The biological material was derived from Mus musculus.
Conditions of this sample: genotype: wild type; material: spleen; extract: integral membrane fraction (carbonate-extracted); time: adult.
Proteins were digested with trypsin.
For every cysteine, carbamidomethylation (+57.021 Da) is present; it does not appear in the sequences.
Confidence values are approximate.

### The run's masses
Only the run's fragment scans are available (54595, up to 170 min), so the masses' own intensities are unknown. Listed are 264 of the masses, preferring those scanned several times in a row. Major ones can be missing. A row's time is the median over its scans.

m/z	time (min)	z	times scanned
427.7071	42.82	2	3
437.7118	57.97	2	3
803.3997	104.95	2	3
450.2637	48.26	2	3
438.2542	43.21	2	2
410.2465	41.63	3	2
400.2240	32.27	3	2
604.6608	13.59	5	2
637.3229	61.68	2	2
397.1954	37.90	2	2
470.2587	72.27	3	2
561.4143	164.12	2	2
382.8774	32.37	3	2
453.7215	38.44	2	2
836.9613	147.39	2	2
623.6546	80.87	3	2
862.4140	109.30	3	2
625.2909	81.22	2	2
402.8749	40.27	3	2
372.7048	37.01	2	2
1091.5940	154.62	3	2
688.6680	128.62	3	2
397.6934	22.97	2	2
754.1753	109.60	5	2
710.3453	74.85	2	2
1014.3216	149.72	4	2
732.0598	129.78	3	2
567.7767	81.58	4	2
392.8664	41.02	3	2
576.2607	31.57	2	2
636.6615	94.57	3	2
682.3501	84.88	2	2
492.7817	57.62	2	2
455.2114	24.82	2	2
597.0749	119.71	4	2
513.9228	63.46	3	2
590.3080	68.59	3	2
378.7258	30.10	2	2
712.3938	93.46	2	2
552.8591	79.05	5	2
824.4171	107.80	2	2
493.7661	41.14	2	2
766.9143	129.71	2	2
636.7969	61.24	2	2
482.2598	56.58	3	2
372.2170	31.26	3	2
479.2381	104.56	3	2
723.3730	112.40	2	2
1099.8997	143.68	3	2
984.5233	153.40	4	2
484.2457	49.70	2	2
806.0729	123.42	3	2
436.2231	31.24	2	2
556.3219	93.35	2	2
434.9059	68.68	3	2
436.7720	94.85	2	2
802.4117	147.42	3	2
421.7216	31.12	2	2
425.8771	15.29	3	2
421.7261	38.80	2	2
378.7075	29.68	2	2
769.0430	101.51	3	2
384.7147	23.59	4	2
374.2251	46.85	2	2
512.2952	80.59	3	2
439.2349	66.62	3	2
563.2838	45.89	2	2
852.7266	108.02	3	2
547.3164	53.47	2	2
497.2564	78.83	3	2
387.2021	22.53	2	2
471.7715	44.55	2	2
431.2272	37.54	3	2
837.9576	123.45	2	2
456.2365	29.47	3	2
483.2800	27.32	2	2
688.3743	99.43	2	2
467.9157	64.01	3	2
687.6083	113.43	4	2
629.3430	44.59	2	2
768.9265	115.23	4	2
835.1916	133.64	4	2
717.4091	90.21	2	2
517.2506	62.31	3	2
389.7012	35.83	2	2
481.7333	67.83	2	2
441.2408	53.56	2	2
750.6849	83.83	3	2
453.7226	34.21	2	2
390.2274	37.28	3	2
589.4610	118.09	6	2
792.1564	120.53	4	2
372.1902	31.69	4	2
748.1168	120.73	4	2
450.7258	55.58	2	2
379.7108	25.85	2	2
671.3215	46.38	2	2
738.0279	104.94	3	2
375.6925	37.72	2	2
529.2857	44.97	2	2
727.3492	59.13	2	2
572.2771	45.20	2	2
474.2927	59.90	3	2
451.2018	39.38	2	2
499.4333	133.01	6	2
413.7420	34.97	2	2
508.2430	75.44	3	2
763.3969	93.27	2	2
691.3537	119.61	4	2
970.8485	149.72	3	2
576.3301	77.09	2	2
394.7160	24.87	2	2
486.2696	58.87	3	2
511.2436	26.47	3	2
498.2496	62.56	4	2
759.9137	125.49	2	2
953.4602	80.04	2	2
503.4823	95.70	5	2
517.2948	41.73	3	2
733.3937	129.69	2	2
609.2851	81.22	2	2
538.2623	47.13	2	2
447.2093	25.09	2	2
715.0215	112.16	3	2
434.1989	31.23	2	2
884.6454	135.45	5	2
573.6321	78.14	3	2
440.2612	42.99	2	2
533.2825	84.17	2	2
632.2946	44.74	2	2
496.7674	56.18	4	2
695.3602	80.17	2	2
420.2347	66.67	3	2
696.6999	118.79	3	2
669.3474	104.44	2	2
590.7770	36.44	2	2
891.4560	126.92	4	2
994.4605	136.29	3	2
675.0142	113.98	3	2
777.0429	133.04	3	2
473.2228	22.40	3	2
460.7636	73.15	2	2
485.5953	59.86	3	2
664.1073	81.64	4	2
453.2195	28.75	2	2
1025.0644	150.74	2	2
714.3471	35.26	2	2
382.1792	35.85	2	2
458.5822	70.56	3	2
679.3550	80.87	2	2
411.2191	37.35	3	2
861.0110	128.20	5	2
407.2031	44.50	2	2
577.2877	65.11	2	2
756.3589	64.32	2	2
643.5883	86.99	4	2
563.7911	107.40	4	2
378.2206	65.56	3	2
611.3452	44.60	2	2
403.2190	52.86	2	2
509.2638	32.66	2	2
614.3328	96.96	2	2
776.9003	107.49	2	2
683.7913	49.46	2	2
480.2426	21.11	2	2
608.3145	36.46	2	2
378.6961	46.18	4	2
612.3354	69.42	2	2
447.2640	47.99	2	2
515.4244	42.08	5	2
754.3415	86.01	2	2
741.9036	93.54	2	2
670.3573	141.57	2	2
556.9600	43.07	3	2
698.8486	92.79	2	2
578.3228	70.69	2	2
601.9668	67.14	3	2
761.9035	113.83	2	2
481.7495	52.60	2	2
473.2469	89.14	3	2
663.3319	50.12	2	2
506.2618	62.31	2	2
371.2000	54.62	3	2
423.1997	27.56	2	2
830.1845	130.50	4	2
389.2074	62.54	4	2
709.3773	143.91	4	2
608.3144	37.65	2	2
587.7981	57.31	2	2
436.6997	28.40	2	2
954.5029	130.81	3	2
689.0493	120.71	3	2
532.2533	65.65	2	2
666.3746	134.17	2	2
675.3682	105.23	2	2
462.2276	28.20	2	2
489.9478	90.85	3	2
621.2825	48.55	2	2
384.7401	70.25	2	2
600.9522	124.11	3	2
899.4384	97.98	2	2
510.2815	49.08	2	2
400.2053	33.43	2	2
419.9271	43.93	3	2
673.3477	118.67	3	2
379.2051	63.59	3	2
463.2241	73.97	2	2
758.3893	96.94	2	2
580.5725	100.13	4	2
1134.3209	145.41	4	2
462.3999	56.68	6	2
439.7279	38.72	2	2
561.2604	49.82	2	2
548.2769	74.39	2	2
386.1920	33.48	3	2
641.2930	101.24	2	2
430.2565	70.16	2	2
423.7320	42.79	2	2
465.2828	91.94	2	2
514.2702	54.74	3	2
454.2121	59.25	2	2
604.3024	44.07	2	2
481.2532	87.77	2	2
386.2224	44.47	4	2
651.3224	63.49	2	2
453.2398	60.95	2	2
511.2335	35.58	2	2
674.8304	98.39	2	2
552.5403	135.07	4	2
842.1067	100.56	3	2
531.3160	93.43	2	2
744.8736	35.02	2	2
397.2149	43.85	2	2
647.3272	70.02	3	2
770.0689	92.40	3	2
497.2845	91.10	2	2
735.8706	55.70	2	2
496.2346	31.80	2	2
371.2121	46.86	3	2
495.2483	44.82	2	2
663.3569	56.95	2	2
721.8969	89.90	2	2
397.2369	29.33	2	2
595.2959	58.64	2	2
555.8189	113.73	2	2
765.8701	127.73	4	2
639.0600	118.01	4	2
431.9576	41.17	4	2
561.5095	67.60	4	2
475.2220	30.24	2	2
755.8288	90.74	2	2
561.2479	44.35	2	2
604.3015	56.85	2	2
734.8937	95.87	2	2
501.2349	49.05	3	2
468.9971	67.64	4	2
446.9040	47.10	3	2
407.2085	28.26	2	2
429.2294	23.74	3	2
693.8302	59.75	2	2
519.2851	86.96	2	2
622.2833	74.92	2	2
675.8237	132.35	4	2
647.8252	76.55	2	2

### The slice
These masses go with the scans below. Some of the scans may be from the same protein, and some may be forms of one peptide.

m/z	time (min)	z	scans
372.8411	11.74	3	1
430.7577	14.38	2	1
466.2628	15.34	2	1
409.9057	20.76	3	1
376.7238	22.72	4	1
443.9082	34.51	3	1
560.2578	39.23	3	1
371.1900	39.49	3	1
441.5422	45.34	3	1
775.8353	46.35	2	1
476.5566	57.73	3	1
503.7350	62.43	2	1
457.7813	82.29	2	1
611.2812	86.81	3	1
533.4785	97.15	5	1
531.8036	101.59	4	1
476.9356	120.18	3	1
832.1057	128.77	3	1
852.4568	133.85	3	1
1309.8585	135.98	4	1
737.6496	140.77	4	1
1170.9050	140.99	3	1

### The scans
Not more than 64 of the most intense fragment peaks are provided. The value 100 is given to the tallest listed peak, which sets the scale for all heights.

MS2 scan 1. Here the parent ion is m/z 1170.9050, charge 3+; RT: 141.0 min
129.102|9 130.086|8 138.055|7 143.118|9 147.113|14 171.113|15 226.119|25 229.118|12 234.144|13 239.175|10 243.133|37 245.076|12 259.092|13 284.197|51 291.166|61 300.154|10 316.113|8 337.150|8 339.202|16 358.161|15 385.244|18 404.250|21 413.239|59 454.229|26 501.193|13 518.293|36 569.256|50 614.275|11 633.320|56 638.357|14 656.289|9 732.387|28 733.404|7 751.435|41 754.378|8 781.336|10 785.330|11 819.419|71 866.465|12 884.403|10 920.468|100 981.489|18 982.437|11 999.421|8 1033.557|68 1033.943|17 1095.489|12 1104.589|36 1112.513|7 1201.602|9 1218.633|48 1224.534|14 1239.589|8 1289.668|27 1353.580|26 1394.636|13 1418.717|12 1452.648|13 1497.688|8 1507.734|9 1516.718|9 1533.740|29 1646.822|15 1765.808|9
First choice: GLLEPQIDDPDSNLEEVIDEANALTSVDNLGSK 0.99
What each peak is:
129.102|9 [y1-H2O] 130.086|8 [y1-NH3] 138.055|7 [?] 143.118|9 [a2] 147.113|14 [y1] 171.113|15 [b2] 226.119|25 [internal PQ] 229.118|12 [internal ID] 234.144|13 [y2] 239.175|10 [?] 243.133|37 [internal LE] 245.076|12 [internal DE] 259.092|13 [internal EE] 284.197|51 [b3] 291.166|61 [y3] 300.154|10 [?] 316.113|8 [internal DEA] 337.150|8 [?] 339.202|16 [internal PQI] 358.161|15 [internal EEV] 385.244|18 [a4] 404.250|21 [y4] 413.239|59 [b4] 454.229|26 [internal PQID] 501.193|13 [?] 518.293|36 [y5] 569.256|50 [internal PQIDD] 614.275|11 [?] 633.320|56 [y6] 638.357|14 [b6] 656.289|9 [internal PDSNLE] 732.387|28 [y7] 733.404|7 [?] 751.435|41 [b7] 754.378|8 [?] 781.336|10 [?] 785.330|11 [?] 819.419|71 [y8] 866.465|12 [b8] 884.403|10 [?] 920.468|100 [y9] 981.489|18 [b9] 982.437|11 [?] 999.421|8 [?] 1033.557|68 [y10] 1033.943|17 [?] 1095.489|12 [?] 1104.589|36 [y11] 1112.513|7 [?] 1201.602|9 [y12-NH3] 1218.633|48 [y12] 1224.534|14 [?] 1239.589|8 [?] 1289.668|27 [y13] 1353.580|26 [?] 1394.636|13 [b13] 1418.717|12 [y14] 1452.648|13 [?] 1497.688|8 [?] 1507.734|9 [b14] 1516.718|9 [y15-NH3] 1533.740|29 [y15] 1646.822|15 [y16] 1765.808|9 [b16]

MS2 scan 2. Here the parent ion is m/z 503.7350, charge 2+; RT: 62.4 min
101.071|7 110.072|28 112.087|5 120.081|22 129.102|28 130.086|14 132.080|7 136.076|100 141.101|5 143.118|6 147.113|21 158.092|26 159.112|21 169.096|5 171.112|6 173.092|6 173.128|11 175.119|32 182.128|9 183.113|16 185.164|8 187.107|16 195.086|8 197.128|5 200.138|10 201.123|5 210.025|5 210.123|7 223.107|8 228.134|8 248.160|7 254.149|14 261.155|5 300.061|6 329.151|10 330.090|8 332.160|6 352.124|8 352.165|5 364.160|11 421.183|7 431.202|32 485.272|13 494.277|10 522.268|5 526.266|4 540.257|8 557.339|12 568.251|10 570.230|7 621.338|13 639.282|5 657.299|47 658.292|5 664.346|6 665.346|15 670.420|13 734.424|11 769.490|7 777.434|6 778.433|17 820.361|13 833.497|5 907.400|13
First choice: VSYPEHGFA 0.95
What each peak is:
101.071|7 [?] 110.072|28 [Imm-H] 112.087|5 [?] 120.081|22 [Imm-F] 129.102|28 [?] 130.086|14 [?] 132.080|7 [?] 136.076|100 [Imm-Y] 141.101|5 [?] 143.118|6 [?] 147.113|21 [?] 158.092|26 [?] 159.112|21 [a2] 169.096|5 [b2-H2O] 171.112|6 [?] 173.092|6 [?] 173.128|11 [?] 175.119|32 [?] 182.128|9 [?] 183.113|16 [?] 185.164|8 [?] 187.107|16 [b2] 195.086|8 [?] 197.128|5 [?] 200.138|10 [?] 201.123|5 [?] 210.025|5 [?] 210.123|7 [?] 223.107|8 [?] 228.134|8 [?] 248.160|7 [?] 254.149|14 [?] 261.155|5 [?] 300.061|6 [?] 329.151|10 [y6^2] 330.090|8 [?] 332.160|6 [b3-H2O] 352.124|8 [?] 352.165|5 [?] 364.160|11 [internal PEH] 421.183|7 [internal PEHG] 431.202|32 [y4] 485.272|13 [?] 494.277|10 [?] 522.268|5 [?] 526.266|4 [?] 540.257|8 [?] 557.339|12 [?] 568.251|10 [internal PEHGF] 570.230|7 [?] 621.338|13 [?] 639.282|5 [y6-H2O] 657.299|47 [y6] 658.292|5 [?] 664.346|6 [?] 665.346|15 [?] 670.420|13 [?] 734.424|11 [?] 769.490|7 [?] 777.434|6 [?] 778.433|17 [?] 820.361|13 [y7] 833.497|5 [?] 907.400|13 [y8]

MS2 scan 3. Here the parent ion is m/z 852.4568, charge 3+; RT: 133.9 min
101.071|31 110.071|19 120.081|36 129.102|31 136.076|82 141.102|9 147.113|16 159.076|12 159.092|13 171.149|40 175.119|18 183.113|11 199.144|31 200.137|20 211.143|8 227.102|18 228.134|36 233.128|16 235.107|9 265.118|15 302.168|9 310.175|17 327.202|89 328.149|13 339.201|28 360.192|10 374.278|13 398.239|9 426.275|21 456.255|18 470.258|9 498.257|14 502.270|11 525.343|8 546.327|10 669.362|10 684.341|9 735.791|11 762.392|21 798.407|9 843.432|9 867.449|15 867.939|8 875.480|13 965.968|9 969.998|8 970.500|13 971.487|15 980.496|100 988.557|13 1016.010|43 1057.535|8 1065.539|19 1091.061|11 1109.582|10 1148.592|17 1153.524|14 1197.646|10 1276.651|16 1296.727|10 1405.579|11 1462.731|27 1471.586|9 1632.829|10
First choice: VVQVVAPETGLWQCLLSEGDKVK 0.99
What each peak is:
101.071|31 [Imm-Q] 110.071|19 [?] 120.081|36 [?] 129.102|31 [y1-H2O] 136.076|82 [?] 141.102|9 [?] 147.113|16 [y1] 159.076|12 [internal TG] 159.092|13 [Imm-W] 171.149|40 [a2] 175.119|18 [?] 183.113|11 [?] 199.144|31 [b2] 200.137|20 [internal VQ-CO] 211.143|8 [?] 227.102|18 [internal PE] 228.134|36 [internal VQ] 233.128|16 [?] 235.107|9 [?] 265.118|15 [?] 302.168|9 [?] 310.175|17 [b3-NH3] 327.202|89 [b3] 328.149|13 [internal PET] 339.201|28 [?] 360.192|10 [?] 374.278|13 [y3] 398.239|9 [internal QVVA] 426.275|21 [b4] 456.255|18 [?] 470.258|9 [?] 498.257|14 [internal PETGL] 502.270|11 [?] 525.343|8 [b5] 546.327|10 [y5] 669.362|10 [?] 684.341|9 [?] 735.791|11 [?] 762.392|21 [y7] 798.407|9 [?] 843.432|9 [?] 867.449|15 [y15^2] 867.939|8 [?] 875.480|13 [y8] 965.968|9 [?] 969.998|8 [?] 970.500|13 [?] 971.487|15 [y17-H2O^2] 980.496|100 [y17^2] 988.557|13 [y9] 1016.010|43 [y18^2] 1057.535|8 [?] 1065.539|19 [y19^2] 1091.061|11 [?] 1109.582|10 [?] 1148.592|17 [y10] 1153.524|14 [?] 1197.646|10 [?] 1276.651|16 [y11] 1296.727|10 [?] 1405.579|11 [?] 1462.731|27 [y12] 1471.586|9 [?] 1632.829|10 [y14]

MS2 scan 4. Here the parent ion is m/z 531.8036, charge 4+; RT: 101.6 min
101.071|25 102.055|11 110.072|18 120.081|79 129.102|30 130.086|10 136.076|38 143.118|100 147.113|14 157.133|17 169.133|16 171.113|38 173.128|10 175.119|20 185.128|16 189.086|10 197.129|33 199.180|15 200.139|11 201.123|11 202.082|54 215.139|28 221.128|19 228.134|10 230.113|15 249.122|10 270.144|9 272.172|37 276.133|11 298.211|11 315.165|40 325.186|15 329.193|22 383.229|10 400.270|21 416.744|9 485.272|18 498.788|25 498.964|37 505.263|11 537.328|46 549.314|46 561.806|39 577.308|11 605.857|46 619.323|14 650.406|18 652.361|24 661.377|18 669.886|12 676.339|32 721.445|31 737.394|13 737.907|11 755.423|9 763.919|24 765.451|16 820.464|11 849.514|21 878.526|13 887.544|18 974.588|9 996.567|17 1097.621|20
First choice: AVSNLLSTQLTFQAIHKPR 0.99
What each peak is:
101.071|25 [Imm-Q] 102.055|11 [?] 110.072|18 [Imm-H] 120.081|79 [Imm-F] 129.102|30 [?] 130.086|10 [?] 136.076|38 [?] 143.118|100 [a2] 147.113|14 [?] 157.133|17 [internal AI-CO] 169.133|16 [?] 171.113|38 [b2] 173.128|10 [internal LS-CO] 175.119|20 [y1] 185.128|16 [internal AI] 189.086|10 [internal ST] 197.129|33 [internal LT-H2O] 199.180|15 [?] 200.139|11 [internal NL-CO] 201.123|11 [internal LS] 202.082|54 [internal SN] 215.139|28 [internal LT] 221.128|19 [internal TF-CO] 228.134|10 [internal NL] 230.113|15 [internal TQ] 249.122|10 [internal TF] 270.144|9 [?] 272.172|37 [y2] 276.133|11 [internal FQ] 298.211|11 [?] 315.165|40 [internal SNL] 325.186|15 [?] 329.193|22 [?] 383.229|10 [?] 400.270|21 [y3] 416.744|9 [y7-NH3^2] 485.272|18 [b5] 498.788|25 [y8^2] 498.964|37 [?] 505.263|11 [?] 537.328|46 [y4] 549.314|46 [y9^2] 561.806|39 [?] 577.308|11 [?] 605.857|46 [y10^2] 619.323|14 [?] 650.406|18 [y5] 652.361|24 [?] 661.377|18 [y11-NH3^2] 669.886|12 [y11^2] 676.339|32 [?] 721.445|31 [y6] 737.394|13 [?] 737.907|11 [?] 755.423|9 [?] 763.919|24 [y13^2] 765.451|16 [?] 820.464|11 [y14^2] 849.514|21 [y7] 878.526|13 [?] 887.544|18 [?] 974.588|9 [?] 996.567|17 [y8] 1097.621|20 [y9]

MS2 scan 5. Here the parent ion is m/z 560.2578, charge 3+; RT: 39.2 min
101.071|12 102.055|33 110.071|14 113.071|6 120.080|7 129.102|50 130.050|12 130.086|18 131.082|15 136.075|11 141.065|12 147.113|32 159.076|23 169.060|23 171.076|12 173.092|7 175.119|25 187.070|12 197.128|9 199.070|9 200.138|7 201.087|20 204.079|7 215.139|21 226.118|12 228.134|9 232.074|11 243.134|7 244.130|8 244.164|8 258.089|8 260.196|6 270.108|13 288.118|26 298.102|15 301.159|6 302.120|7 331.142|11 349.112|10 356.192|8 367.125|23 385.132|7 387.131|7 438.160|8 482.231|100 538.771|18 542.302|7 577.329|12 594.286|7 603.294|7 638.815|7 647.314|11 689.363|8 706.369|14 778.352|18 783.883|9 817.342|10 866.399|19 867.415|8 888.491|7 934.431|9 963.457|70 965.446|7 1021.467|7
First choice: EGESAELPCESSQKK 0.99
What each peak is:
101.071|12 [Imm-Q] 102.055|33 [a1] 110.071|14 [?] 113.071|6 [?] 120.080|7 [?] 129.102|50 [y1-H2O] 130.050|12 [?] 130.086|18 [y1-NH3] 131.082|15 [?] 136.075|11 [?] 141.065|12 [?] 147.113|32 [y1] 159.076|23 [a2] 169.060|23 [b2-H2O] 171.076|12 [?] 173.092|7 [internal AE-CO] 175.119|25 [?] 187.070|12 [b2] 197.128|9 [?] 199.070|9 [?] 200.138|7 [?] 201.087|20 [internal AE] 204.079|7 [?] 215.139|21 [internal EL-CO] 226.118|12 [?] 228.134|9 [?] 232.074|11 [?] 243.134|7 [internal EL] 244.130|8 [?] 244.164|8 [?] 258.089|8 [internal PC] 260.196|6 [?] 270.108|13 [?] 288.118|26 [a3] 298.102|15 [b3-H2O] 301.159|6 [?] 302.120|7 [?] 331.142|11 [?] 349.112|10 [?] 356.192|8 [?] 367.125|23 [?] 385.132|7 [b4-H2O] 387.131|7 [internal PCE] 438.160|8 [?] 482.231|100 [y8^2] 538.771|18 [y9^2] 542.302|7 [?] 577.329|12 [y5] 594.286|7 [y10-H2O^2] 603.294|7 [y10^2] 638.815|7 [y11^2] 647.314|11 [?] 689.363|8 [?] 706.369|14 [y6] 778.352|18 [?] 783.883|9 [?] 817.342|10 [?] 866.399|19 [y7] 867.415|8 [?] 888.491|7 [?] 934.431|9 [?] 963.457|70 [y8] 965.446|7 [?] 1021.467|7 [?]

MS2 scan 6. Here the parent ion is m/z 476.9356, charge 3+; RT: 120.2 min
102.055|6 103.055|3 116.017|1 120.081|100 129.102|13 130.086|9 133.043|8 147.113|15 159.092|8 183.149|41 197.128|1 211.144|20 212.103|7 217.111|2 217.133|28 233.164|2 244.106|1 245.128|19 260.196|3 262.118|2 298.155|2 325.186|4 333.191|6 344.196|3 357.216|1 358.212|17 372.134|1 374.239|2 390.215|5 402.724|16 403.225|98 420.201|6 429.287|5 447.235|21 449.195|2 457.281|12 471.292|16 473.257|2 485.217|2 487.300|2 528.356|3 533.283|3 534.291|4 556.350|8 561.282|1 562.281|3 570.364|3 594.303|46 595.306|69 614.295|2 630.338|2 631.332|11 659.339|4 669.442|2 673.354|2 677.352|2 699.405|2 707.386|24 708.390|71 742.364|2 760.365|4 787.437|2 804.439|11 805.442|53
First choice: VPFLVLECPNLK 0.99
What each peak is:
102.055|6 [Imm-E] 103.055|3 [?] 116.017|1 [?] 120.081|100 [Imm-F] 129.102|13 [y1-H2O] 130.086|9 [y1-NH3] 133.043|8 [Imm-C(cam)] 147.113|15 [y1] 159.092|8 [?] 183.149|41 [?] 197.128|1 [b2] 211.144|20 [?] 212.103|7 [?] 217.111|2 [?] 217.133|28 [?] 233.164|2 [?] 244.106|1 [?] 245.128|19 [?] 260.196|3 [y2] 262.118|2 [?] 298.155|2 [?] 325.186|4 [internal PNL] 333.191|6 [?] 344.196|3 [b3] 357.216|1 [y3-NH3] 358.212|17 [?] 372.134|1 [internal CPN] 374.239|2 [y3] 390.215|5 [?] 402.724|16 [?] 403.225|98 [?] 420.201|6 [?] 429.287|5 [a4] 447.235|21 [?] 449.195|2 [?] 457.281|12 [b4] 471.292|16 [y4] 473.257|2 [?] 485.217|2 [internal CPNL] 487.300|2 [?] 528.356|3 [a5] 533.283|3 [?] 534.291|4 [?] 556.350|8 [b5] 561.282|1 [?] 562.281|3 [?] 570.364|3 [internal PFLVL] 594.303|46 [?] 595.306|69 [?] 614.295|2 [y5-NH3] 630.338|2 [?] 631.332|11 [?] 659.339|4 [?] 669.442|2 [?] 673.354|2 [?] 677.352|2 [?] 699.405|2 [internal PFLVLE] 707.386|24 [?] 708.390|71 [?] 742.364|2 [y6-H2O] 760.365|4 [y6] 787.437|2 [?] 804.439|11 [?] 805.442|53 [?]
Likely co-fragmented peptide: FPLFGGWK/2 at m/z 476.26, with 245.128 is b2 | 333.191 is y2 | 358.212 is b3 | 390.215 is y3 | 447.235 is y4 | 594.303 is y5 | 707.386 is y6 | 804.439 is y7

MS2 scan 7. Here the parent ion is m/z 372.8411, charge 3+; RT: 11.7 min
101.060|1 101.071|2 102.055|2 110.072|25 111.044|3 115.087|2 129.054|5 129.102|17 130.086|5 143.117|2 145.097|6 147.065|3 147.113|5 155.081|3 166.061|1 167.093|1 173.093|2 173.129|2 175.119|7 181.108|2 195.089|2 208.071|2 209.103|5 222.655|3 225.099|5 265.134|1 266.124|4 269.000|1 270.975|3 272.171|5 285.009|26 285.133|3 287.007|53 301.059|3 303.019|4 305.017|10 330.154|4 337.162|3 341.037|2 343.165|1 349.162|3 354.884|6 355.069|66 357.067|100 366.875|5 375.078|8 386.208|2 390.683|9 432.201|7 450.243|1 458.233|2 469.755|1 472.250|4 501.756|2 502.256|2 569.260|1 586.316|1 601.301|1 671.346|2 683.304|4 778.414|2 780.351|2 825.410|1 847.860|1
First choice: AGHAPGGHCPR 0.99
What each peak is:
101.060|1 [?] 101.071|2 [a2] 102.055|2 [?] 110.072|25 [Imm-H] 111.044|3 [?] 115.087|2 [?] 129.054|5 [?] 129.102|17 [?] 130.086|5 [?] 143.117|2 [?] 145.097|6 [?] 147.065|3 [?] 147.113|5 [?] 155.081|3 [?] 166.061|1 [?] 167.093|1 [?] 173.093|2 [?] 173.129|2 [?] 175.119|7 [y1] 181.108|2 [?] 195.089|2 [?] 208.071|2 [?] 209.103|5 [?] 222.655|3 [?] 225.099|5 [?] 265.134|1 [?] 266.124|4 [b3] 269.000|1 [?] 270.975|3 [?] 272.171|5 [y2] 285.009|26 [?] 285.133|3 [y4^2] 287.007|53 [?] 301.059|3 [?] 303.019|4 [?] 305.017|10 [?] 330.154|4 [y9^3] 337.162|3 [b4] 341.037|2 [?] 343.165|1 [b8^2] 349.162|3 [y10^3] 354.884|6 [?] 355.069|66 [?] 357.067|100 [?] 366.875|5 [?] 375.078|8 [?] 386.208|2 [?] 390.683|9 [y7^2] 432.201|7 [y3] 450.243|1 [?] 458.233|2 [?] 469.755|1 [?] 472.250|4 [?] 501.756|2 [?] 502.256|2 [?] 569.260|1 [y4] 586.316|1 [?] 601.301|1 [?] 671.346|2 [?] 683.304|4 [y6] 778.414|2 [?] 780.351|2 [y7] 825.410|1 [?] 847.860|1 [?]

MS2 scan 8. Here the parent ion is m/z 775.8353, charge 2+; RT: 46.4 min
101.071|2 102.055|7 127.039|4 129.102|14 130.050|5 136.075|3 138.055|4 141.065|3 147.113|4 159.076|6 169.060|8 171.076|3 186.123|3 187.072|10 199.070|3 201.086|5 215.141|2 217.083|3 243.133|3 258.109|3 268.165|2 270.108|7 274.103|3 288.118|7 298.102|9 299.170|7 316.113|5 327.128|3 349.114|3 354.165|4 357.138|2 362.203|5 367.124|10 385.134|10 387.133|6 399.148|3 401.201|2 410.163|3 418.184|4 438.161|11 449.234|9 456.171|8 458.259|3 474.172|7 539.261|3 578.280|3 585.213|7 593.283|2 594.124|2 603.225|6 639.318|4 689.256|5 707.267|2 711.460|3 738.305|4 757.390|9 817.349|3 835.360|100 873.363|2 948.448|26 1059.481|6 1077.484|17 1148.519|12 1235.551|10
Relative to scan 5, the neutral mass is about 128.10 Da lighter. Shared peaks include scan 5's b2 and y1. Shifted by that mass, divided by the ion's charge: scan 5's y5 to 449.234 (y4 here), y6 to 578.280 (y5 here), y7 to 738.305 (y6 here), y8 to 835.360 (y7 here), y8^2 to 418.184 (y7^2 here).
First choice: EGESAELPCESSQK 0.99
What each peak is:
101.071|2 [Imm-Q] 102.055|7 [a1] 127.039|4 [?] 129.102|14 [y1-H2O] 130.050|5 [?] 136.075|3 [?] 138.055|4 [?] 141.065|3 [?] 147.113|4 [y1] 159.076|6 [a2] 169.060|8 [b2-H2O] 171.076|3 [?] 186.123|3 [?] 187.072|10 [b2] 199.070|3 [internal ES-H2O] 201.086|5 [internal AE] 215.141|2 [?] 217.083|3 [internal ES] 243.133|3 [internal EL] 258.109|3 [?] 268.165|2 [?] 270.108|7 [?] 274.103|3 [internal GES] 288.118|7 [a3] 298.102|9 [b3-H2O] 299.170|7 [?] 316.113|5 [b3] 327.128|3 [?] 349.114|3 [?] 354.165|4 [?] 357.138|2 [?] 362.203|5 [y3] 367.124|10 [?] 385.134|10 [b4-H2O] 387.133|6 [internal PCE] 399.148|3 [?] 401.201|2 [internal SAEL] 410.163|3 [?] 418.184|4 [y7^2] 438.161|11 [?] 449.234|9 [y4] 456.171|8 [b5-H2O] 458.259|3 [?] 474.172|7 [?] 539.261|3 [?] 578.280|3 [y5] 585.213|7 [b6-H2O] 593.283|2 [?] 594.124|2 [?] 603.225|6 [b6] 639.318|4 [?] 689.256|5 [internal PCESSQ] 707.267|2 [?] 711.460|3 [?] 738.305|4 [y6] 757.390|9 [?] 817.349|3 [y7-H2O] 835.360|100 [y7] 873.363|2 [?] 948.448|26 [y8] 1059.481|6 [y9-H2O] 1077.484|17 [y9] 1148.519|12 [y10] 1235.551|10 [y11]

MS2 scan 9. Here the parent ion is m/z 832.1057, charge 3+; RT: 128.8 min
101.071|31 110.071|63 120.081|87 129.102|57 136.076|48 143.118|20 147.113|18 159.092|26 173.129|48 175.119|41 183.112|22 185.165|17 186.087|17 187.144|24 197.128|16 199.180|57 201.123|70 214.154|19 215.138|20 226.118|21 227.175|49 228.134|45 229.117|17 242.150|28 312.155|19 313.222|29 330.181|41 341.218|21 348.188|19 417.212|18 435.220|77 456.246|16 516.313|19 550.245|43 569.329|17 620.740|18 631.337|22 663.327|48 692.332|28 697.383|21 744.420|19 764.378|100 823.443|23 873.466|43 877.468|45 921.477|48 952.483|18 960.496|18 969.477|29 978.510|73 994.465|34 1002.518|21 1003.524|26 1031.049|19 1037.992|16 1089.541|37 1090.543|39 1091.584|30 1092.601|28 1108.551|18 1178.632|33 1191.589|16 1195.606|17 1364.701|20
First choice: VTFSPGTSLLQGQSLTLTLDSNSK 0.90
What each peak is:
101.071|31 [Imm-Q] 110.071|63 [?] 120.081|87 [Imm-F] 129.102|57 [y1-H2O] 136.076|48 [?] 143.118|20 [?] 147.113|18 [y1] 159.092|26 [?] 173.129|48 [a2] 175.119|41 [?] 183.112|22 [b2-H2O] 185.165|17 [?] 186.087|17 [?] 187.144|24 [?] 197.128|16 [?] 199.180|57 [?] 201.123|70 [b2] 214.154|19 [?] 215.138|20 [?] 226.118|21 [?] 227.175|49 [?] 228.134|45 [?] 229.117|17 [?] 242.150|28 [?] 312.155|19 [?] 313.222|29 [?] 330.181|41 [b3-H2O] 341.218|21 [?] 348.188|19 [b3] 417.212|18 [b4-H2O] 435.220|77 [b4] 456.246|16 [internal PGTSL] 516.313|19 [?] 550.245|43 [y5] 569.329|17 [internal PGTSLL] 620.740|18 [?] 631.337|22 [?] 663.327|48 [y6] 692.332|28 [?] 697.383|21 [?] 744.420|19 [?] 764.378|100 [y7] 823.443|23 [?] 873.466|43 [?] 877.468|45 [y8] 921.477|48 [?] 952.483|18 [?] 960.496|18 [y9-H2O] 969.477|29 [?] 978.510|73 [y9] 994.465|34 [?] 1002.518|21 [?] 1003.524|26 [?] 1031.049|19 [?] 1037.992|16 [?] 1089.541|37 [?] 1090.543|39 [?] 1091.584|30 [y10] 1092.601|28 [?] 1108.551|18 [?] 1178.632|33 [y11] 1191.589|16 [?] 1195.606|17 [?] 1364.701|20 [?]

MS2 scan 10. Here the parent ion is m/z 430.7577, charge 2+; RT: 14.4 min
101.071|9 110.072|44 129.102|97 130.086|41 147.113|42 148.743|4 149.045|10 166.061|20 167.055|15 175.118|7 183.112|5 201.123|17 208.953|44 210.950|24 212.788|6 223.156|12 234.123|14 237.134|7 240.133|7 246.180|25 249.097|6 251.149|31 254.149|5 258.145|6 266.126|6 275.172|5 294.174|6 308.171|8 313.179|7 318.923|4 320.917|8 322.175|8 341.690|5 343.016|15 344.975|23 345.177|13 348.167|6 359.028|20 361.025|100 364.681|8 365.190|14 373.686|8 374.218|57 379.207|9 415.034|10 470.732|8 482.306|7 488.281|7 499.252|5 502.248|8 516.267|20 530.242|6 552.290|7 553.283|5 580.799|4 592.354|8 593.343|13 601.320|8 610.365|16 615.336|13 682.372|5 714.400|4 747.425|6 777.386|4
First choice: LHQHVVK 0.99
What each peak is:
101.071|9 [Imm-Q] 110.072|44 [Imm-H] 129.102|97 [y1-H2O] 130.086|41 [y1-NH3] 147.113|42 [y1] 148.743|4 [?] 149.045|10 [?] 166.061|20 [?] 167.055|15 [?] 175.118|7 [?] 183.112|5 [?] 201.123|17 [?] 208.953|44 [?] 210.950|24 [?] 212.788|6 [?] 223.156|12 [a2] 234.123|14 [?] 237.134|7 [?] 240.133|7 [?] 246.180|25 [y2] 249.097|6 [?] 251.149|31 [b2] 254.149|5 [?] 258.145|6 [?] 266.126|6 [?] 275.172|5 [?] 294.174|6 [?] 308.171|8 [b5^2] 313.179|7 [?] 318.923|4 [?] 320.917|8 [?] 322.175|8 [?] 341.690|5 [?] 343.016|15 [?] 344.975|23 [?] 345.177|13 [?] 348.167|6 [?] 359.028|20 [?] 361.025|100 [?] 364.681|8 [?] 365.190|14 [internal QHV] 373.686|8 [?] 374.218|57 [y6^2] 379.207|9 [b3] 415.034|10 [?] 470.732|8 [?] 482.306|7 [y4] 488.281|7 [?] 499.252|5 [?] 502.248|8 [internal HQHV] 516.267|20 [b4] 530.242|6 [?] 552.290|7 [?] 553.283|5 [?] 580.799|4 [?] 592.354|8 [?] 593.343|13 [y5-NH3] 601.320|8 [?] 610.365|16 [y5] 615.336|13 [b5] 682.372|5 [?] 714.400|4 [b6] 747.425|6 [y6] 777.386|4 [?]

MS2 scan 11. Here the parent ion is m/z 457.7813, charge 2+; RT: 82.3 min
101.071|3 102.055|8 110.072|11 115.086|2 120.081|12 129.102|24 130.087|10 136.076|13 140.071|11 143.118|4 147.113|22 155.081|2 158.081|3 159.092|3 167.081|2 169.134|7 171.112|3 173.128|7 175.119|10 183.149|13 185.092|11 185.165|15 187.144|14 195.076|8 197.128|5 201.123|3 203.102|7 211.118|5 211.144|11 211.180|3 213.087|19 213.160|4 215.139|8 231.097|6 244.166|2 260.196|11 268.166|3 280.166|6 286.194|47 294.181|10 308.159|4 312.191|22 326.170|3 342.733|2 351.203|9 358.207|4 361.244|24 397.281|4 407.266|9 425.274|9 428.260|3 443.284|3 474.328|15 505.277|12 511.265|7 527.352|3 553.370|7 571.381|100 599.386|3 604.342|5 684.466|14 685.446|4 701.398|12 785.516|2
First choice: ETLPLTLK 0.99
What each peak is:
101.071|3 [?] 102.055|8 [a1] 110.072|11 [?] 115.086|2 [?] 120.081|12 [?] 129.102|24 [y1-H2O] 130.087|10 [y1-NH3] 136.076|13 [?] 140.071|11 [?] 143.118|4 [?] 147.113|22 [y1] 155.081|2 [?] 158.081|3 [?] 159.092|3 [?] 167.081|2 [?] 169.134|7 [?] 171.112|3 [?] 173.128|7 [?] 175.119|10 [?] 183.149|13 [internal LP-CO] 185.092|11 [?] 185.165|15 [?] 187.144|14 [internal TL-CO] 195.076|8 [?] 197.128|5 [internal TL-H2O] 201.123|3 [?] 203.102|7 [a2] 211.118|5 [?] 211.144|11 [internal LP] 211.180|3 [?] 213.087|19 [b2-H2O] 213.160|4 [?] 215.139|8 [internal TL] 231.097|6 [b2] 244.166|2 [?] 260.196|11 [y2] 268.166|3 [?] 280.166|6 [?] 286.194|47 [y5^2] 294.181|10 [internal TLP-H2O] 308.159|4 [?] 312.191|22 [internal TLP] 326.170|3 [b3-H2O] 342.733|2 [y6^2] 351.203|9 [?] 358.207|4 [?] 361.244|24 [y3] 397.281|4 [?] 407.266|9 [?] 425.274|9 [internal TLPL] 428.260|3 [?] 443.284|3 [?] 474.328|15 [y4] 505.277|12 [?] 511.265|7 [?] 527.352|3 [?] 553.370|7 [y5-H2O] 571.381|100 [y5] 599.386|3 [?] 604.342|5 [?] 684.466|14 [y6] 685.446|4 [?] 701.398|12 [?] 785.516|2 [y7]

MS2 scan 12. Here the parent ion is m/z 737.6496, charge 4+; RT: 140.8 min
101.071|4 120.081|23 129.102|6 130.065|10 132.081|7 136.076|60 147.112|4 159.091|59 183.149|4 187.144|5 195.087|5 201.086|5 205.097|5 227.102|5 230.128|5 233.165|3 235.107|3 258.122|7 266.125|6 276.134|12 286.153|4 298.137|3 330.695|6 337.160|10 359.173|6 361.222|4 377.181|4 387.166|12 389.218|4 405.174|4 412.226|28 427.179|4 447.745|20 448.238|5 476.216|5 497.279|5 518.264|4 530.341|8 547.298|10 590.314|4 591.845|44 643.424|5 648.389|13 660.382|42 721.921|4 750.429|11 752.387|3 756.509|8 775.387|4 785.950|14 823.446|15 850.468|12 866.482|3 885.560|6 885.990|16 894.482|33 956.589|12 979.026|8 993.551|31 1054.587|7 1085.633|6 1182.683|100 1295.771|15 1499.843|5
First choice: unassigned

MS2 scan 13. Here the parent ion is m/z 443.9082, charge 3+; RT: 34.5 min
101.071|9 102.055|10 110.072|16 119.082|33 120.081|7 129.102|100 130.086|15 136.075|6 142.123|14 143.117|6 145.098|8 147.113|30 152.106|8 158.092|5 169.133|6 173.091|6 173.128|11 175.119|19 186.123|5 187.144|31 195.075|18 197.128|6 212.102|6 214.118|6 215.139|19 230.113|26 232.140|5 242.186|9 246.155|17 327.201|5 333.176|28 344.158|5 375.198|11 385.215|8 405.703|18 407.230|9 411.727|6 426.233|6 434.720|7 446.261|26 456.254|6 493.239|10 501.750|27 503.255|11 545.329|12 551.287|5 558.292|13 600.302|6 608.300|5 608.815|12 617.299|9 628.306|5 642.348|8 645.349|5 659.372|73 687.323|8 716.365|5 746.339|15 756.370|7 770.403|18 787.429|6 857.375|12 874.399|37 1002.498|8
First choice: LTLKQENQEAR 0.99
What each peak is:
101.071|9 [Imm-Q] 102.055|10 [Imm-E] 110.072|16 [?] 119.082|33 [?] 120.081|7 [?] 129.102|100 [?] 130.086|15 [?] 136.075|6 [?] 142.123|14 [?] 143.117|6 [?] 145.098|8 [?] 147.113|30 [?] 152.106|8 [?] 158.092|5 [y1-NH3] 169.133|6 [?] 173.091|6 [?] 173.128|11 [?] 175.119|19 [y1] 186.123|5 [?] 187.144|31 [a2] 195.075|18 [?] 197.128|6 [b2-H2O] 212.102|6 [?] 214.118|6 [?] 215.139|19 [b2] 230.113|26 [?] 232.140|5 [?] 242.186|9 [?] 246.155|17 [y2] 327.201|5 [?] 333.176|28 [?] 344.158|5 [?] 375.198|11 [y3] 385.215|8 [?] 405.703|18 [?] 407.230|9 [?] 411.727|6 [?] 426.233|6 [?] 434.720|7 [?] 446.261|26 [?] 456.254|6 [?] 493.239|10 [y8-NH3^2] 501.750|27 [y8^2] 503.255|11 [y4] 545.329|12 [?] 551.287|5 [?] 558.292|13 [y9^2] 600.302|6 [y10-NH3^2] 608.300|5 [?] 608.815|12 [y10^2] 617.299|9 [y5] 628.306|5 [?] 642.348|8 [?] 645.349|5 [?] 659.372|73 [?] 687.323|8 [?] 716.365|5 [?] 746.339|15 [y6] 756.370|7 [?] 770.403|18 [?] 787.429|6 [?] 857.375|12 [y7-NH3] 874.399|37 [y7] 1002.498|8 [y8]

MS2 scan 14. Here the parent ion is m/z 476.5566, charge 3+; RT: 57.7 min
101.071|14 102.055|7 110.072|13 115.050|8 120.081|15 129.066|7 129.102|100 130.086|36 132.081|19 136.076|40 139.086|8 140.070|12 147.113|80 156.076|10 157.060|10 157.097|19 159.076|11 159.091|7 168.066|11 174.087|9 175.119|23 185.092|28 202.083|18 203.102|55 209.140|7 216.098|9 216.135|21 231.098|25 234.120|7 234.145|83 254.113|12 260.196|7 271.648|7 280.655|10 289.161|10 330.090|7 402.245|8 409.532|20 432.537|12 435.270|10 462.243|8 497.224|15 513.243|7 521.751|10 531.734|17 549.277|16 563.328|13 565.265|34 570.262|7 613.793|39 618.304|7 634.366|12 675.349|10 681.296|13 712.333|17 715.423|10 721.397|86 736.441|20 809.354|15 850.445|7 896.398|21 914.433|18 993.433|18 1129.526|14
First choice: GGSPSQFDRFDSK 0.99
What each peak is:
101.071|14 [Imm-Q] 102.055|7 [?] 110.072|13 [?] 115.050|8 [b2] 120.081|15 [Imm-F] 129.066|7 [?] 129.102|100 [y1-H2O] 130.086|36 [y1-NH3] 132.081|19 [?] 136.076|40 [?] 139.086|8 [?] 140.070|12 [?] 147.113|80 [y1] 156.076|10 [?] 157.060|10 [?] 157.097|19 [?] 159.076|11 [?] 159.091|7 [?] 168.066|11 [?] 174.087|9 [a3] 175.119|23 [?] 185.092|28 [?] 202.083|18 [b3] 203.102|55 [?] 209.140|7 [?] 216.098|9 [?] 216.135|21 [y2-H2O] 231.098|25 [?] 234.120|7 [?] 234.145|83 [y2] 254.113|12 [?] 260.196|7 [?] 271.648|7 [?] 280.655|10 [?] 289.161|10 [?] 330.090|7 [?] 402.245|8 [?] 409.532|20 [y10^3] 432.537|12 [?] 435.270|10 [?] 462.243|8 [?] 497.224|15 [?] 513.243|7 [?] 521.751|10 [y8^2] 531.734|17 [b10-NH3^2] 549.277|16 [?] 563.328|13 [?] 565.265|34 [y9^2] 570.262|7 [?] 613.793|39 [y10^2] 618.304|7 [?] 634.366|12 [?] 675.349|10 [?] 681.296|13 [?] 712.333|17 [?] 715.423|10 [?] 721.397|86 [?] 736.441|20 [?] 809.354|15 [?] 850.445|7 [?] 896.398|21 [?] 914.433|18 [y7] 993.433|18 [?] 1129.526|14 [y9]

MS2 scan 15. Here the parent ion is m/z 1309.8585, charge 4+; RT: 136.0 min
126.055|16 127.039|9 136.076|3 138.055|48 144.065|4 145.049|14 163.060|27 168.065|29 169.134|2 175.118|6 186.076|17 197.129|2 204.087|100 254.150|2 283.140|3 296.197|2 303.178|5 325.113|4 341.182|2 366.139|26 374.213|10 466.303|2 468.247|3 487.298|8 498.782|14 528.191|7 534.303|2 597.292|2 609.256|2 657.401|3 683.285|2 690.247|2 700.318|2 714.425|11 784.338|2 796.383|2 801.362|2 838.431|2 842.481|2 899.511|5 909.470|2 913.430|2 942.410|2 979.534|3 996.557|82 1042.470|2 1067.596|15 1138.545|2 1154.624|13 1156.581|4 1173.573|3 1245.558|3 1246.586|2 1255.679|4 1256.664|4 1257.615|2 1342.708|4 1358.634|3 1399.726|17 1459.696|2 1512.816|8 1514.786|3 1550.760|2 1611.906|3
First choice: unknown

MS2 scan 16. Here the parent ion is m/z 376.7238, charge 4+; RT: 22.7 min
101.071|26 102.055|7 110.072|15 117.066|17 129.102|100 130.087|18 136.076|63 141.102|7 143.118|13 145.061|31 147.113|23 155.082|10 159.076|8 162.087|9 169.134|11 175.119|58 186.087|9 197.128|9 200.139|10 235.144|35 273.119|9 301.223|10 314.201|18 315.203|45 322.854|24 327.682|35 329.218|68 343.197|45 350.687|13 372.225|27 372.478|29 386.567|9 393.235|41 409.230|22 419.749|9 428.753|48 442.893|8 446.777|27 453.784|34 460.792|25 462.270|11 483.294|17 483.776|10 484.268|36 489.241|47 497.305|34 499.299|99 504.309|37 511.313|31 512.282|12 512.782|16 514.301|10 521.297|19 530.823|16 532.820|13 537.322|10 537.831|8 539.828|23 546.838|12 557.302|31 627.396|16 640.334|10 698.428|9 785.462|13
First choice: VTLYGLMVKPVQR 0.90
What each peak is:
101.071|26 [Imm-Q] 102.055|7 [?] 110.072|15 [?] 117.066|17 [?] 129.102|100 [?] 130.087|18 [?] 136.076|63 [Imm-Y] 141.102|7 [?] 143.118|13 [?] 145.061|31 [?] 147.113|23 [?] 155.082|10 [?] 159.076|8 [?] 162.087|9 [?] 169.134|11 [?] 175.119|58 [y1] 186.087|9 [?] 197.128|9 [?] 200.139|10 [?] 235.144|35 [?] 273.119|9 [?] 301.223|10 [?] 314.201|18 [y5^2] 315.203|45 [?] 322.854|24 [?] 327.682|35 [?] 329.218|68 [?] 343.197|45 [?] 350.687|13 [?] 372.225|27 [prec-H2O^4] 372.478|29 [prec-H2O^4 M+1] 386.567|9 [?] 393.235|41 [?] 409.230|22 [?] 419.749|9 [?] 428.753|48 [?] 442.893|8 [?] 446.777|27 [?] 453.784|34 [?] 460.792|25 [?] 462.270|11 [?] 483.294|17 [?] 483.776|10 [?] 484.268|36 [?] 489.241|47 [?] 497.305|34 [?] 499.299|99 [y4] 504.309|37 [?] 511.313|31 [?] 512.282|12 [?] 512.782|16 [?] 514.301|10 [?] 521.297|19 [?] 530.823|16 [?] 532.820|13 [?] 537.322|10 [?] 537.831|8 [?] 539.828|23 [?] 546.838|12 [?] 557.302|31 [?] 627.396|16 [y5] 640.334|10 [?] 698.428|9 [?] 785.462|13 [?]

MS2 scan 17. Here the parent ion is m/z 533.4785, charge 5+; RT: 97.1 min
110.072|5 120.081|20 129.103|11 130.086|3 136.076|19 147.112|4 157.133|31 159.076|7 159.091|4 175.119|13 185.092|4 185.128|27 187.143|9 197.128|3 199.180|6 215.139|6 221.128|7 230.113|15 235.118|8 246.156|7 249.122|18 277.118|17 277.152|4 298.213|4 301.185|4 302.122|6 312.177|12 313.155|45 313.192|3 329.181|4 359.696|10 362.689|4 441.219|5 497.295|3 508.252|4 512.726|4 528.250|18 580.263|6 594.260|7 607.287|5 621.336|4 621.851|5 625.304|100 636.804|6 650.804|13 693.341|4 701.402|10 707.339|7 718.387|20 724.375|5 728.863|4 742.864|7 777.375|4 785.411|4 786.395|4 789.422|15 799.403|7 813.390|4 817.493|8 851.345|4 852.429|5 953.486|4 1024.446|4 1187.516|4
First choice: ALIPHCSEGKDLYILTGAVPSEHR 0.99
What each peak is:
110.072|5 [Imm-H] 120.081|20 [?] 129.103|11 [?] 130.086|3 [?] 136.076|19 [Imm-Y] 147.112|4 [?] 157.133|31 [a2] 159.076|7 [internal TG] 159.091|4 [?] 175.119|13 [y1] 185.092|4 [internal PS] 185.128|27 [b2] 187.143|9 [internal LT-CO] 197.128|3 [internal VP] 199.180|6 [?] 215.139|6 [internal LT] 221.128|7 [?] 230.113|15 [internal TGA] 235.118|8 [internal PH] 246.156|7 [?] 249.122|18 [?] 277.118|17 [?] 277.152|4 [internal LY] 298.213|4 [b3] 301.185|4 [?] 302.122|6 [?] 312.177|12 [y2] 313.155|45 [y5^2] 313.192|3 [?] 329.181|4 [internal TGAV] 359.696|10 [?] 362.689|4 [y6^2] 441.219|5 [y3] 497.295|3 [?] 508.252|4 [?] 512.726|4 [?] 528.250|18 [y4] 580.263|6 [?] 594.260|7 [?] 607.287|5 [y5-H2O] 621.336|4 [?] 621.851|5 [?] 625.304|100 [y5] 636.804|6 [?] 650.804|13 [?] 693.341|4 [?] 701.402|10 [?] 707.339|7 [y6-NH3] 718.387|20 [?] 724.375|5 [y6] 728.863|4 [?] 742.864|7 [b13^2] 777.375|4 [?] 785.411|4 [?] 786.395|4 [?] 789.422|15 [?] 799.403|7 [b14^2] 813.390|4 [?] 817.493|8 [?] 851.345|4 [?] 852.429|5 [y8] 953.486|4 [y9] 1024.446|4 [?] 1187.516|4 [?]

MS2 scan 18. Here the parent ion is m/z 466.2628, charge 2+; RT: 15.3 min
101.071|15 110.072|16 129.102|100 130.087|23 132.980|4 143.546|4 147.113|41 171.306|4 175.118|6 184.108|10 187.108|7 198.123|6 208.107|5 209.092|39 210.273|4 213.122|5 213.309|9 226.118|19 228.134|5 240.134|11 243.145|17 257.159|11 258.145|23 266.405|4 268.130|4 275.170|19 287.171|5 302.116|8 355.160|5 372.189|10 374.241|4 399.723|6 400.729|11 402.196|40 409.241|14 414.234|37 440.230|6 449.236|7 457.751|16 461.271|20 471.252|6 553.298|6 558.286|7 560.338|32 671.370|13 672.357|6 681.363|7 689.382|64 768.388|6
First choice: NKEVSVQK 0.99
What each peak is:
101.071|15 [Imm-Q] 110.072|16 [?] 129.102|100 [y1-H2O] 130.087|23 [y1-NH3] 132.980|4 [?] 143.546|4 [?] 147.113|41 [y1] 171.306|4 [?] 175.118|6 [?] 184.108|10 [?] 187.108|7 [internal VS] 198.123|6 [?] 208.107|5 [?] 209.092|39 [?] 210.273|4 [?] 213.122|5 [?] 213.309|9 [?] 226.118|19 [b2-NH3] 228.134|5 [internal VQ] 240.134|11 [?] 243.145|17 [b2] 257.159|11 [y2-H2O] 258.145|23 [y2-NH3] 266.405|4 [?] 268.130|4 [?] 275.170|19 [y2] 287.171|5 [?] 302.116|8 [?] 355.160|5 [b3-NH3] 372.189|10 [b3] 374.241|4 [y3] 399.723|6 [?] 400.729|11 [y7-NH3^2] 402.196|40 [?] 409.241|14 [y7^2] 414.234|37 [internal VSVQ] 440.230|6 [?] 449.236|7 [?] 457.751|16 [prec-NH3^2] 461.271|20 [y4] 471.252|6 [b4] 553.298|6 [?] 558.286|7 [b5] 560.338|32 [y5] 671.370|13 [y6-H2O] 672.357|6 [y6-NH3] 681.363|7 [?] 689.382|64 [y6] 768.388|6 [b7-NH3]

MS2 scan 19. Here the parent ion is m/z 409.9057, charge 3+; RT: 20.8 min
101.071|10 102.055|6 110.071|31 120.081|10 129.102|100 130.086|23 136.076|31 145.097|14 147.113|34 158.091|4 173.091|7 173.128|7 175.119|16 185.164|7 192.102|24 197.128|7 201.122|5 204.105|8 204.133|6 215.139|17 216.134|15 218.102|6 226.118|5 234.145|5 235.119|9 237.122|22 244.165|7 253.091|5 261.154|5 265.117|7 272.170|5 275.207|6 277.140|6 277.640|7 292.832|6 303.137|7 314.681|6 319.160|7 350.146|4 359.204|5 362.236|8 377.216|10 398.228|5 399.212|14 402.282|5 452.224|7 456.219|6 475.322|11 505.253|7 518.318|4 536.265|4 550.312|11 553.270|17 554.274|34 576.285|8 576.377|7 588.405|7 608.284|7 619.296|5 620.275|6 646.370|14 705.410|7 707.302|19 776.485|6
First choice: KDAHSTLLSKK 0.99
What each peak is:
101.071|10 [?] 102.055|6 [?] 110.071|31 [Imm-H] 120.081|10 [?] 129.102|100 [y1-H2O] 130.086|23 [y1-NH3] 136.076|31 [?] 145.097|14 [?] 147.113|34 [y1] 158.091|4 [?] 173.091|7 [?] 173.128|7 [?] 175.119|16 [?] 185.164|7 [?] 192.102|24 [?] 197.128|7 [?] 201.122|5 [?] 204.105|8 [?] 204.133|6 [?] 215.139|17 [?] 216.134|15 [a2] 218.102|6 [b4-NH3^2] 226.118|5 [b2-H2O] 234.145|5 [?] 235.119|9 [?] 237.122|22 [?] 244.165|7 [?] 253.091|5 [?] 261.154|5 [?] 265.117|7 [?] 272.170|5 [?] 275.207|6 [y2] 277.140|6 [?] 277.640|7 [?] 292.832|6 [?] 303.137|7 [?] 314.681|6 [?] 319.160|7 [?] 350.146|4 [?] 359.204|5 [?] 362.236|8 [y3] 377.216|10 [?] 398.228|5 [?] 399.212|14 [?] 402.282|5 [?] 452.224|7 [b4] 456.219|6 [?] 475.322|11 [y4] 505.253|7 [?] 518.318|4 [?] 536.265|4 [?] 550.312|11 [y10^2] 553.270|17 [?] 554.274|34 [?] 576.285|8 [?] 576.377|7 [?] 588.405|7 [y5] 608.284|7 [?] 619.296|5 [?] 620.275|6 [?] 646.370|14 [?] 705.410|7 [?] 707.302|19 [?] 776.485|6 [y7]

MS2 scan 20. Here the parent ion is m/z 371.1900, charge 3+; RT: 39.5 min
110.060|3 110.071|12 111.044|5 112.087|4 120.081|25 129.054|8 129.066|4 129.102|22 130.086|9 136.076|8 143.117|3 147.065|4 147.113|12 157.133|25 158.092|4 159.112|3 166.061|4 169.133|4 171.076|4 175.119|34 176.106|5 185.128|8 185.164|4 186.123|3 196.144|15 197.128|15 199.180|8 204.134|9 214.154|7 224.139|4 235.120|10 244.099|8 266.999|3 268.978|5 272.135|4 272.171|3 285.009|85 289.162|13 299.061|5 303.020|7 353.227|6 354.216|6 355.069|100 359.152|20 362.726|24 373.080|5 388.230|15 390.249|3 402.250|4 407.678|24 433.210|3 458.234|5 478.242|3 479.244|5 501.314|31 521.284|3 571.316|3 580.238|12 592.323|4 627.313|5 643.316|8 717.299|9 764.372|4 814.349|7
First choice: ALIPHCSEGK 0.99
What each peak is:
110.060|3 [?] 110.071|12 [Imm-H] 111.044|5 [?] 112.087|4 [?] 120.081|25 [?] 129.054|8 [?] 129.066|4 [?] 129.102|22 [y1-H2O] 130.086|9 [y1-NH3] 136.076|8 [?] 143.117|3 [?] 147.065|4 [?] 147.113|12 [y1] 157.133|25 [a2] 158.092|4 [?] 159.112|3 [?] 166.061|4 [?] 169.133|4 [?] 171.076|4 [?] 175.119|34 [?] 176.106|5 [?] 185.128|8 [b2] 185.164|4 [?] 186.123|3 [y2-H2O] 196.144|15 [?] 197.128|15 [?] 199.180|8 [?] 204.134|9 [y2] 214.154|7 [?] 224.139|4 [?] 235.120|10 [?] 244.099|8 [?] 266.999|3 [?] 268.978|5 [?] 272.135|4 [?] 272.171|3 [?] 285.009|85 [?] 289.162|13 [?] 299.061|5 [?] 303.020|7 [?] 353.227|6 [?] 354.216|6 [?] 355.069|100 [?] 359.152|20 [y6^2] 362.726|24 [?] 373.080|5 [?] 388.230|15 [?] 390.249|3 [?] 402.250|4 [?] 407.678|24 [y7^2] 433.210|3 [?] 458.234|5 [?] 478.242|3 [?] 479.244|5 [?] 501.314|31 [?] 521.284|3 [?] 571.316|3 [?] 580.238|12 [y5] 592.323|4 [?] 627.313|5 [?] 643.316|8 [?] 717.299|9 [y6] 764.372|4 [?] 814.349|7 [y7]

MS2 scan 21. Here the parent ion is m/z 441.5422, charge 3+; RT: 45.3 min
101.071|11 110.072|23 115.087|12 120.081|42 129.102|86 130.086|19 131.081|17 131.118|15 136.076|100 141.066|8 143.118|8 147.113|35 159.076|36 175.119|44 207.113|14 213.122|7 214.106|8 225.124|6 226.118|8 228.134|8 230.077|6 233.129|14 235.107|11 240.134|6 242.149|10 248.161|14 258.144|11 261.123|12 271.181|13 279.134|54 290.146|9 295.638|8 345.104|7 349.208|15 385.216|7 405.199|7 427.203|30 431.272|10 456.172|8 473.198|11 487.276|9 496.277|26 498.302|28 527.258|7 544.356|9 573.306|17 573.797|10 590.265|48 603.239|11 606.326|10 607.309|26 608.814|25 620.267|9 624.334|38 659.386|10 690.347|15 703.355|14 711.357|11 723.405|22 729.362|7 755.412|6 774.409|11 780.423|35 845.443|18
First choice: KDNDFIYHDR 0.99
What each peak is:
101.071|11 [?] 110.072|23 [Imm-H] 115.087|12 [?] 120.081|42 [Imm-F] 129.102|86 [?] 130.086|19 [?] 131.081|17 [?] 131.118|15 [?] 136.076|100 [Imm-Y] 141.066|8 [?] 143.118|8 [?] 147.113|35 [?] 159.076|36 [?] 175.119|44 [y1] 207.113|14 [?] 213.122|7 [?] 214.106|8 [y3^2] 225.124|6 [?] 226.118|8 [b2-H2O] 228.134|8 [?] 230.077|6 [?] 233.129|14 [?] 235.107|11 [?] 240.134|6 [?] 242.149|10 [?] 248.161|14 [?] 258.144|11 [?] 261.123|12 [?] 271.181|13 [?] 279.134|54 [?] 290.146|9 [y2] 295.638|8 [y4^2] 345.104|7 [internal DND] 349.208|15 [?] 385.216|7 [?] 405.199|7 [?] 427.203|30 [y3] 431.272|10 [?] 456.172|8 [b4-NH3] 473.198|11 [b4] 487.276|9 [?] 496.277|26 [?] 498.302|28 [?] 527.258|7 [?] 544.356|9 [?] 573.306|17 [?] 573.797|10 [?] 590.265|48 [y4] 603.239|11 [b5-NH3] 606.326|10 [?] 607.309|26 [?] 608.814|25 [?] 620.267|9 [b5] 624.334|38 [?] 659.386|10 [?] 690.347|15 [?] 703.355|14 [y5] 711.357|11 [?] 723.405|22 [?] 729.362|7 [?] 755.412|6 [?] 774.409|11 [?] 780.423|35 [?] 845.443|18 [?]
Likely co-fragmented peptide: TGVQFTTK/2 at m/z 441.24, with 147.113 is y1 | 159.076 is b2 | 248.161 is y2 | 258.144 is b3 | 349.208 is y3 | 496.277 is y4 | 624.334 is y5 | 723.405 is y6 | 780.423 is y7

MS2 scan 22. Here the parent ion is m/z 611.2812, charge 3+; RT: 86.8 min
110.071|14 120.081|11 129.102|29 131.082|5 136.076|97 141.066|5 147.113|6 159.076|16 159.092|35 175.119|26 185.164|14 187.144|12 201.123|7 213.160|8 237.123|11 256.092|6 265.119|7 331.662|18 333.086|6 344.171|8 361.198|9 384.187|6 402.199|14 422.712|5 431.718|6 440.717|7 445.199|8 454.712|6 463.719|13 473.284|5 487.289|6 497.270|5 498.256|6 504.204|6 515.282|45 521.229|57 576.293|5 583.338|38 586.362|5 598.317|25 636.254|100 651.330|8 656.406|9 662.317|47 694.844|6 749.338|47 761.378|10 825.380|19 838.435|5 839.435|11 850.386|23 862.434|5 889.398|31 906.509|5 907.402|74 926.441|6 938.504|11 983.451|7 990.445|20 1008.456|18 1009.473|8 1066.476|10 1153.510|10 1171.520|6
First choice: no reliable match

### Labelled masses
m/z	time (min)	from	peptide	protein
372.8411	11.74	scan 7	AGHAPGGHCPR	Eefsec
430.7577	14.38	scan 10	LHQHVVK	Pip4p2
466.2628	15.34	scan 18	NKEVSVQK	Cd4
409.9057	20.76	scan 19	KDAHSTLLSKK	Nipsnap1
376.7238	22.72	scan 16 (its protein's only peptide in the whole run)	VTLYGLMVKPVQR	Arhgef10l (rests on one peptide)
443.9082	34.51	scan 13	LTLKQENQEAR	Cd4
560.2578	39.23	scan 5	EGESAELPCESSQKK	Cd4
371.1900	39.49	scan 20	ALIPHCSEGK	Endod1
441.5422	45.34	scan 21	KDNDFIYHDR	Pdcd6ip
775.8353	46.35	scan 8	EGESAELPCESSQK	Cd4
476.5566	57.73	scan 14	GGSPSQFDRFDSK	Cd4
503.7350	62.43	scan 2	VSYPEHGFA	Pip4p2
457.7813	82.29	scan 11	ETLPLTLK	Cd4
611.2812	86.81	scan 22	no label	-
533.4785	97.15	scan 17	ALIPHCSEGKDLYILTGAVPSEHR	Endod1
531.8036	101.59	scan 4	AVSNLLSTQLTFQAIHKPR	Pde3a
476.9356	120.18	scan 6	VPFLVLECPNLK	Ostc
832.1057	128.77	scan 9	VTFSPGTSLLQGQSLTLTLDSNSK	Cd4
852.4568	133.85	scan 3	VVQVVAPETGLWQCLLSEGDKVK	Cd4
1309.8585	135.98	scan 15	no label	-
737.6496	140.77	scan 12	no label	-
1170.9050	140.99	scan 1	GLLEPQIDDPDSNLEEVIDEANALTSVDNLGSK	Endod1

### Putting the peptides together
- Scans 1, 17 and 20: 3 peptides of Endonuclease domain-containing 1 protein (Endod1, Q8C522). These scans cover residues 95-127 and 185-208 of its 501 residues.
- Scans 2 and 10: 2 peptides of Type 2 phosphatidylinositol 4,5-bisphosphate 4-phosphatase (Pip4p2, Q9CZX7). These scans cover residues 71-77 and 249-257 of its 257 residues.
- Scans 3, 5, 8, 9, 11, 13, 14 and 18: 8 peptides of T-cell surface glycoprotein CD4 (Cd4, P06332). These scans cover residues 34-48, 74-86, 128-151, 260-267, 278-285, 340-350 and 357-379 of its 457 residues.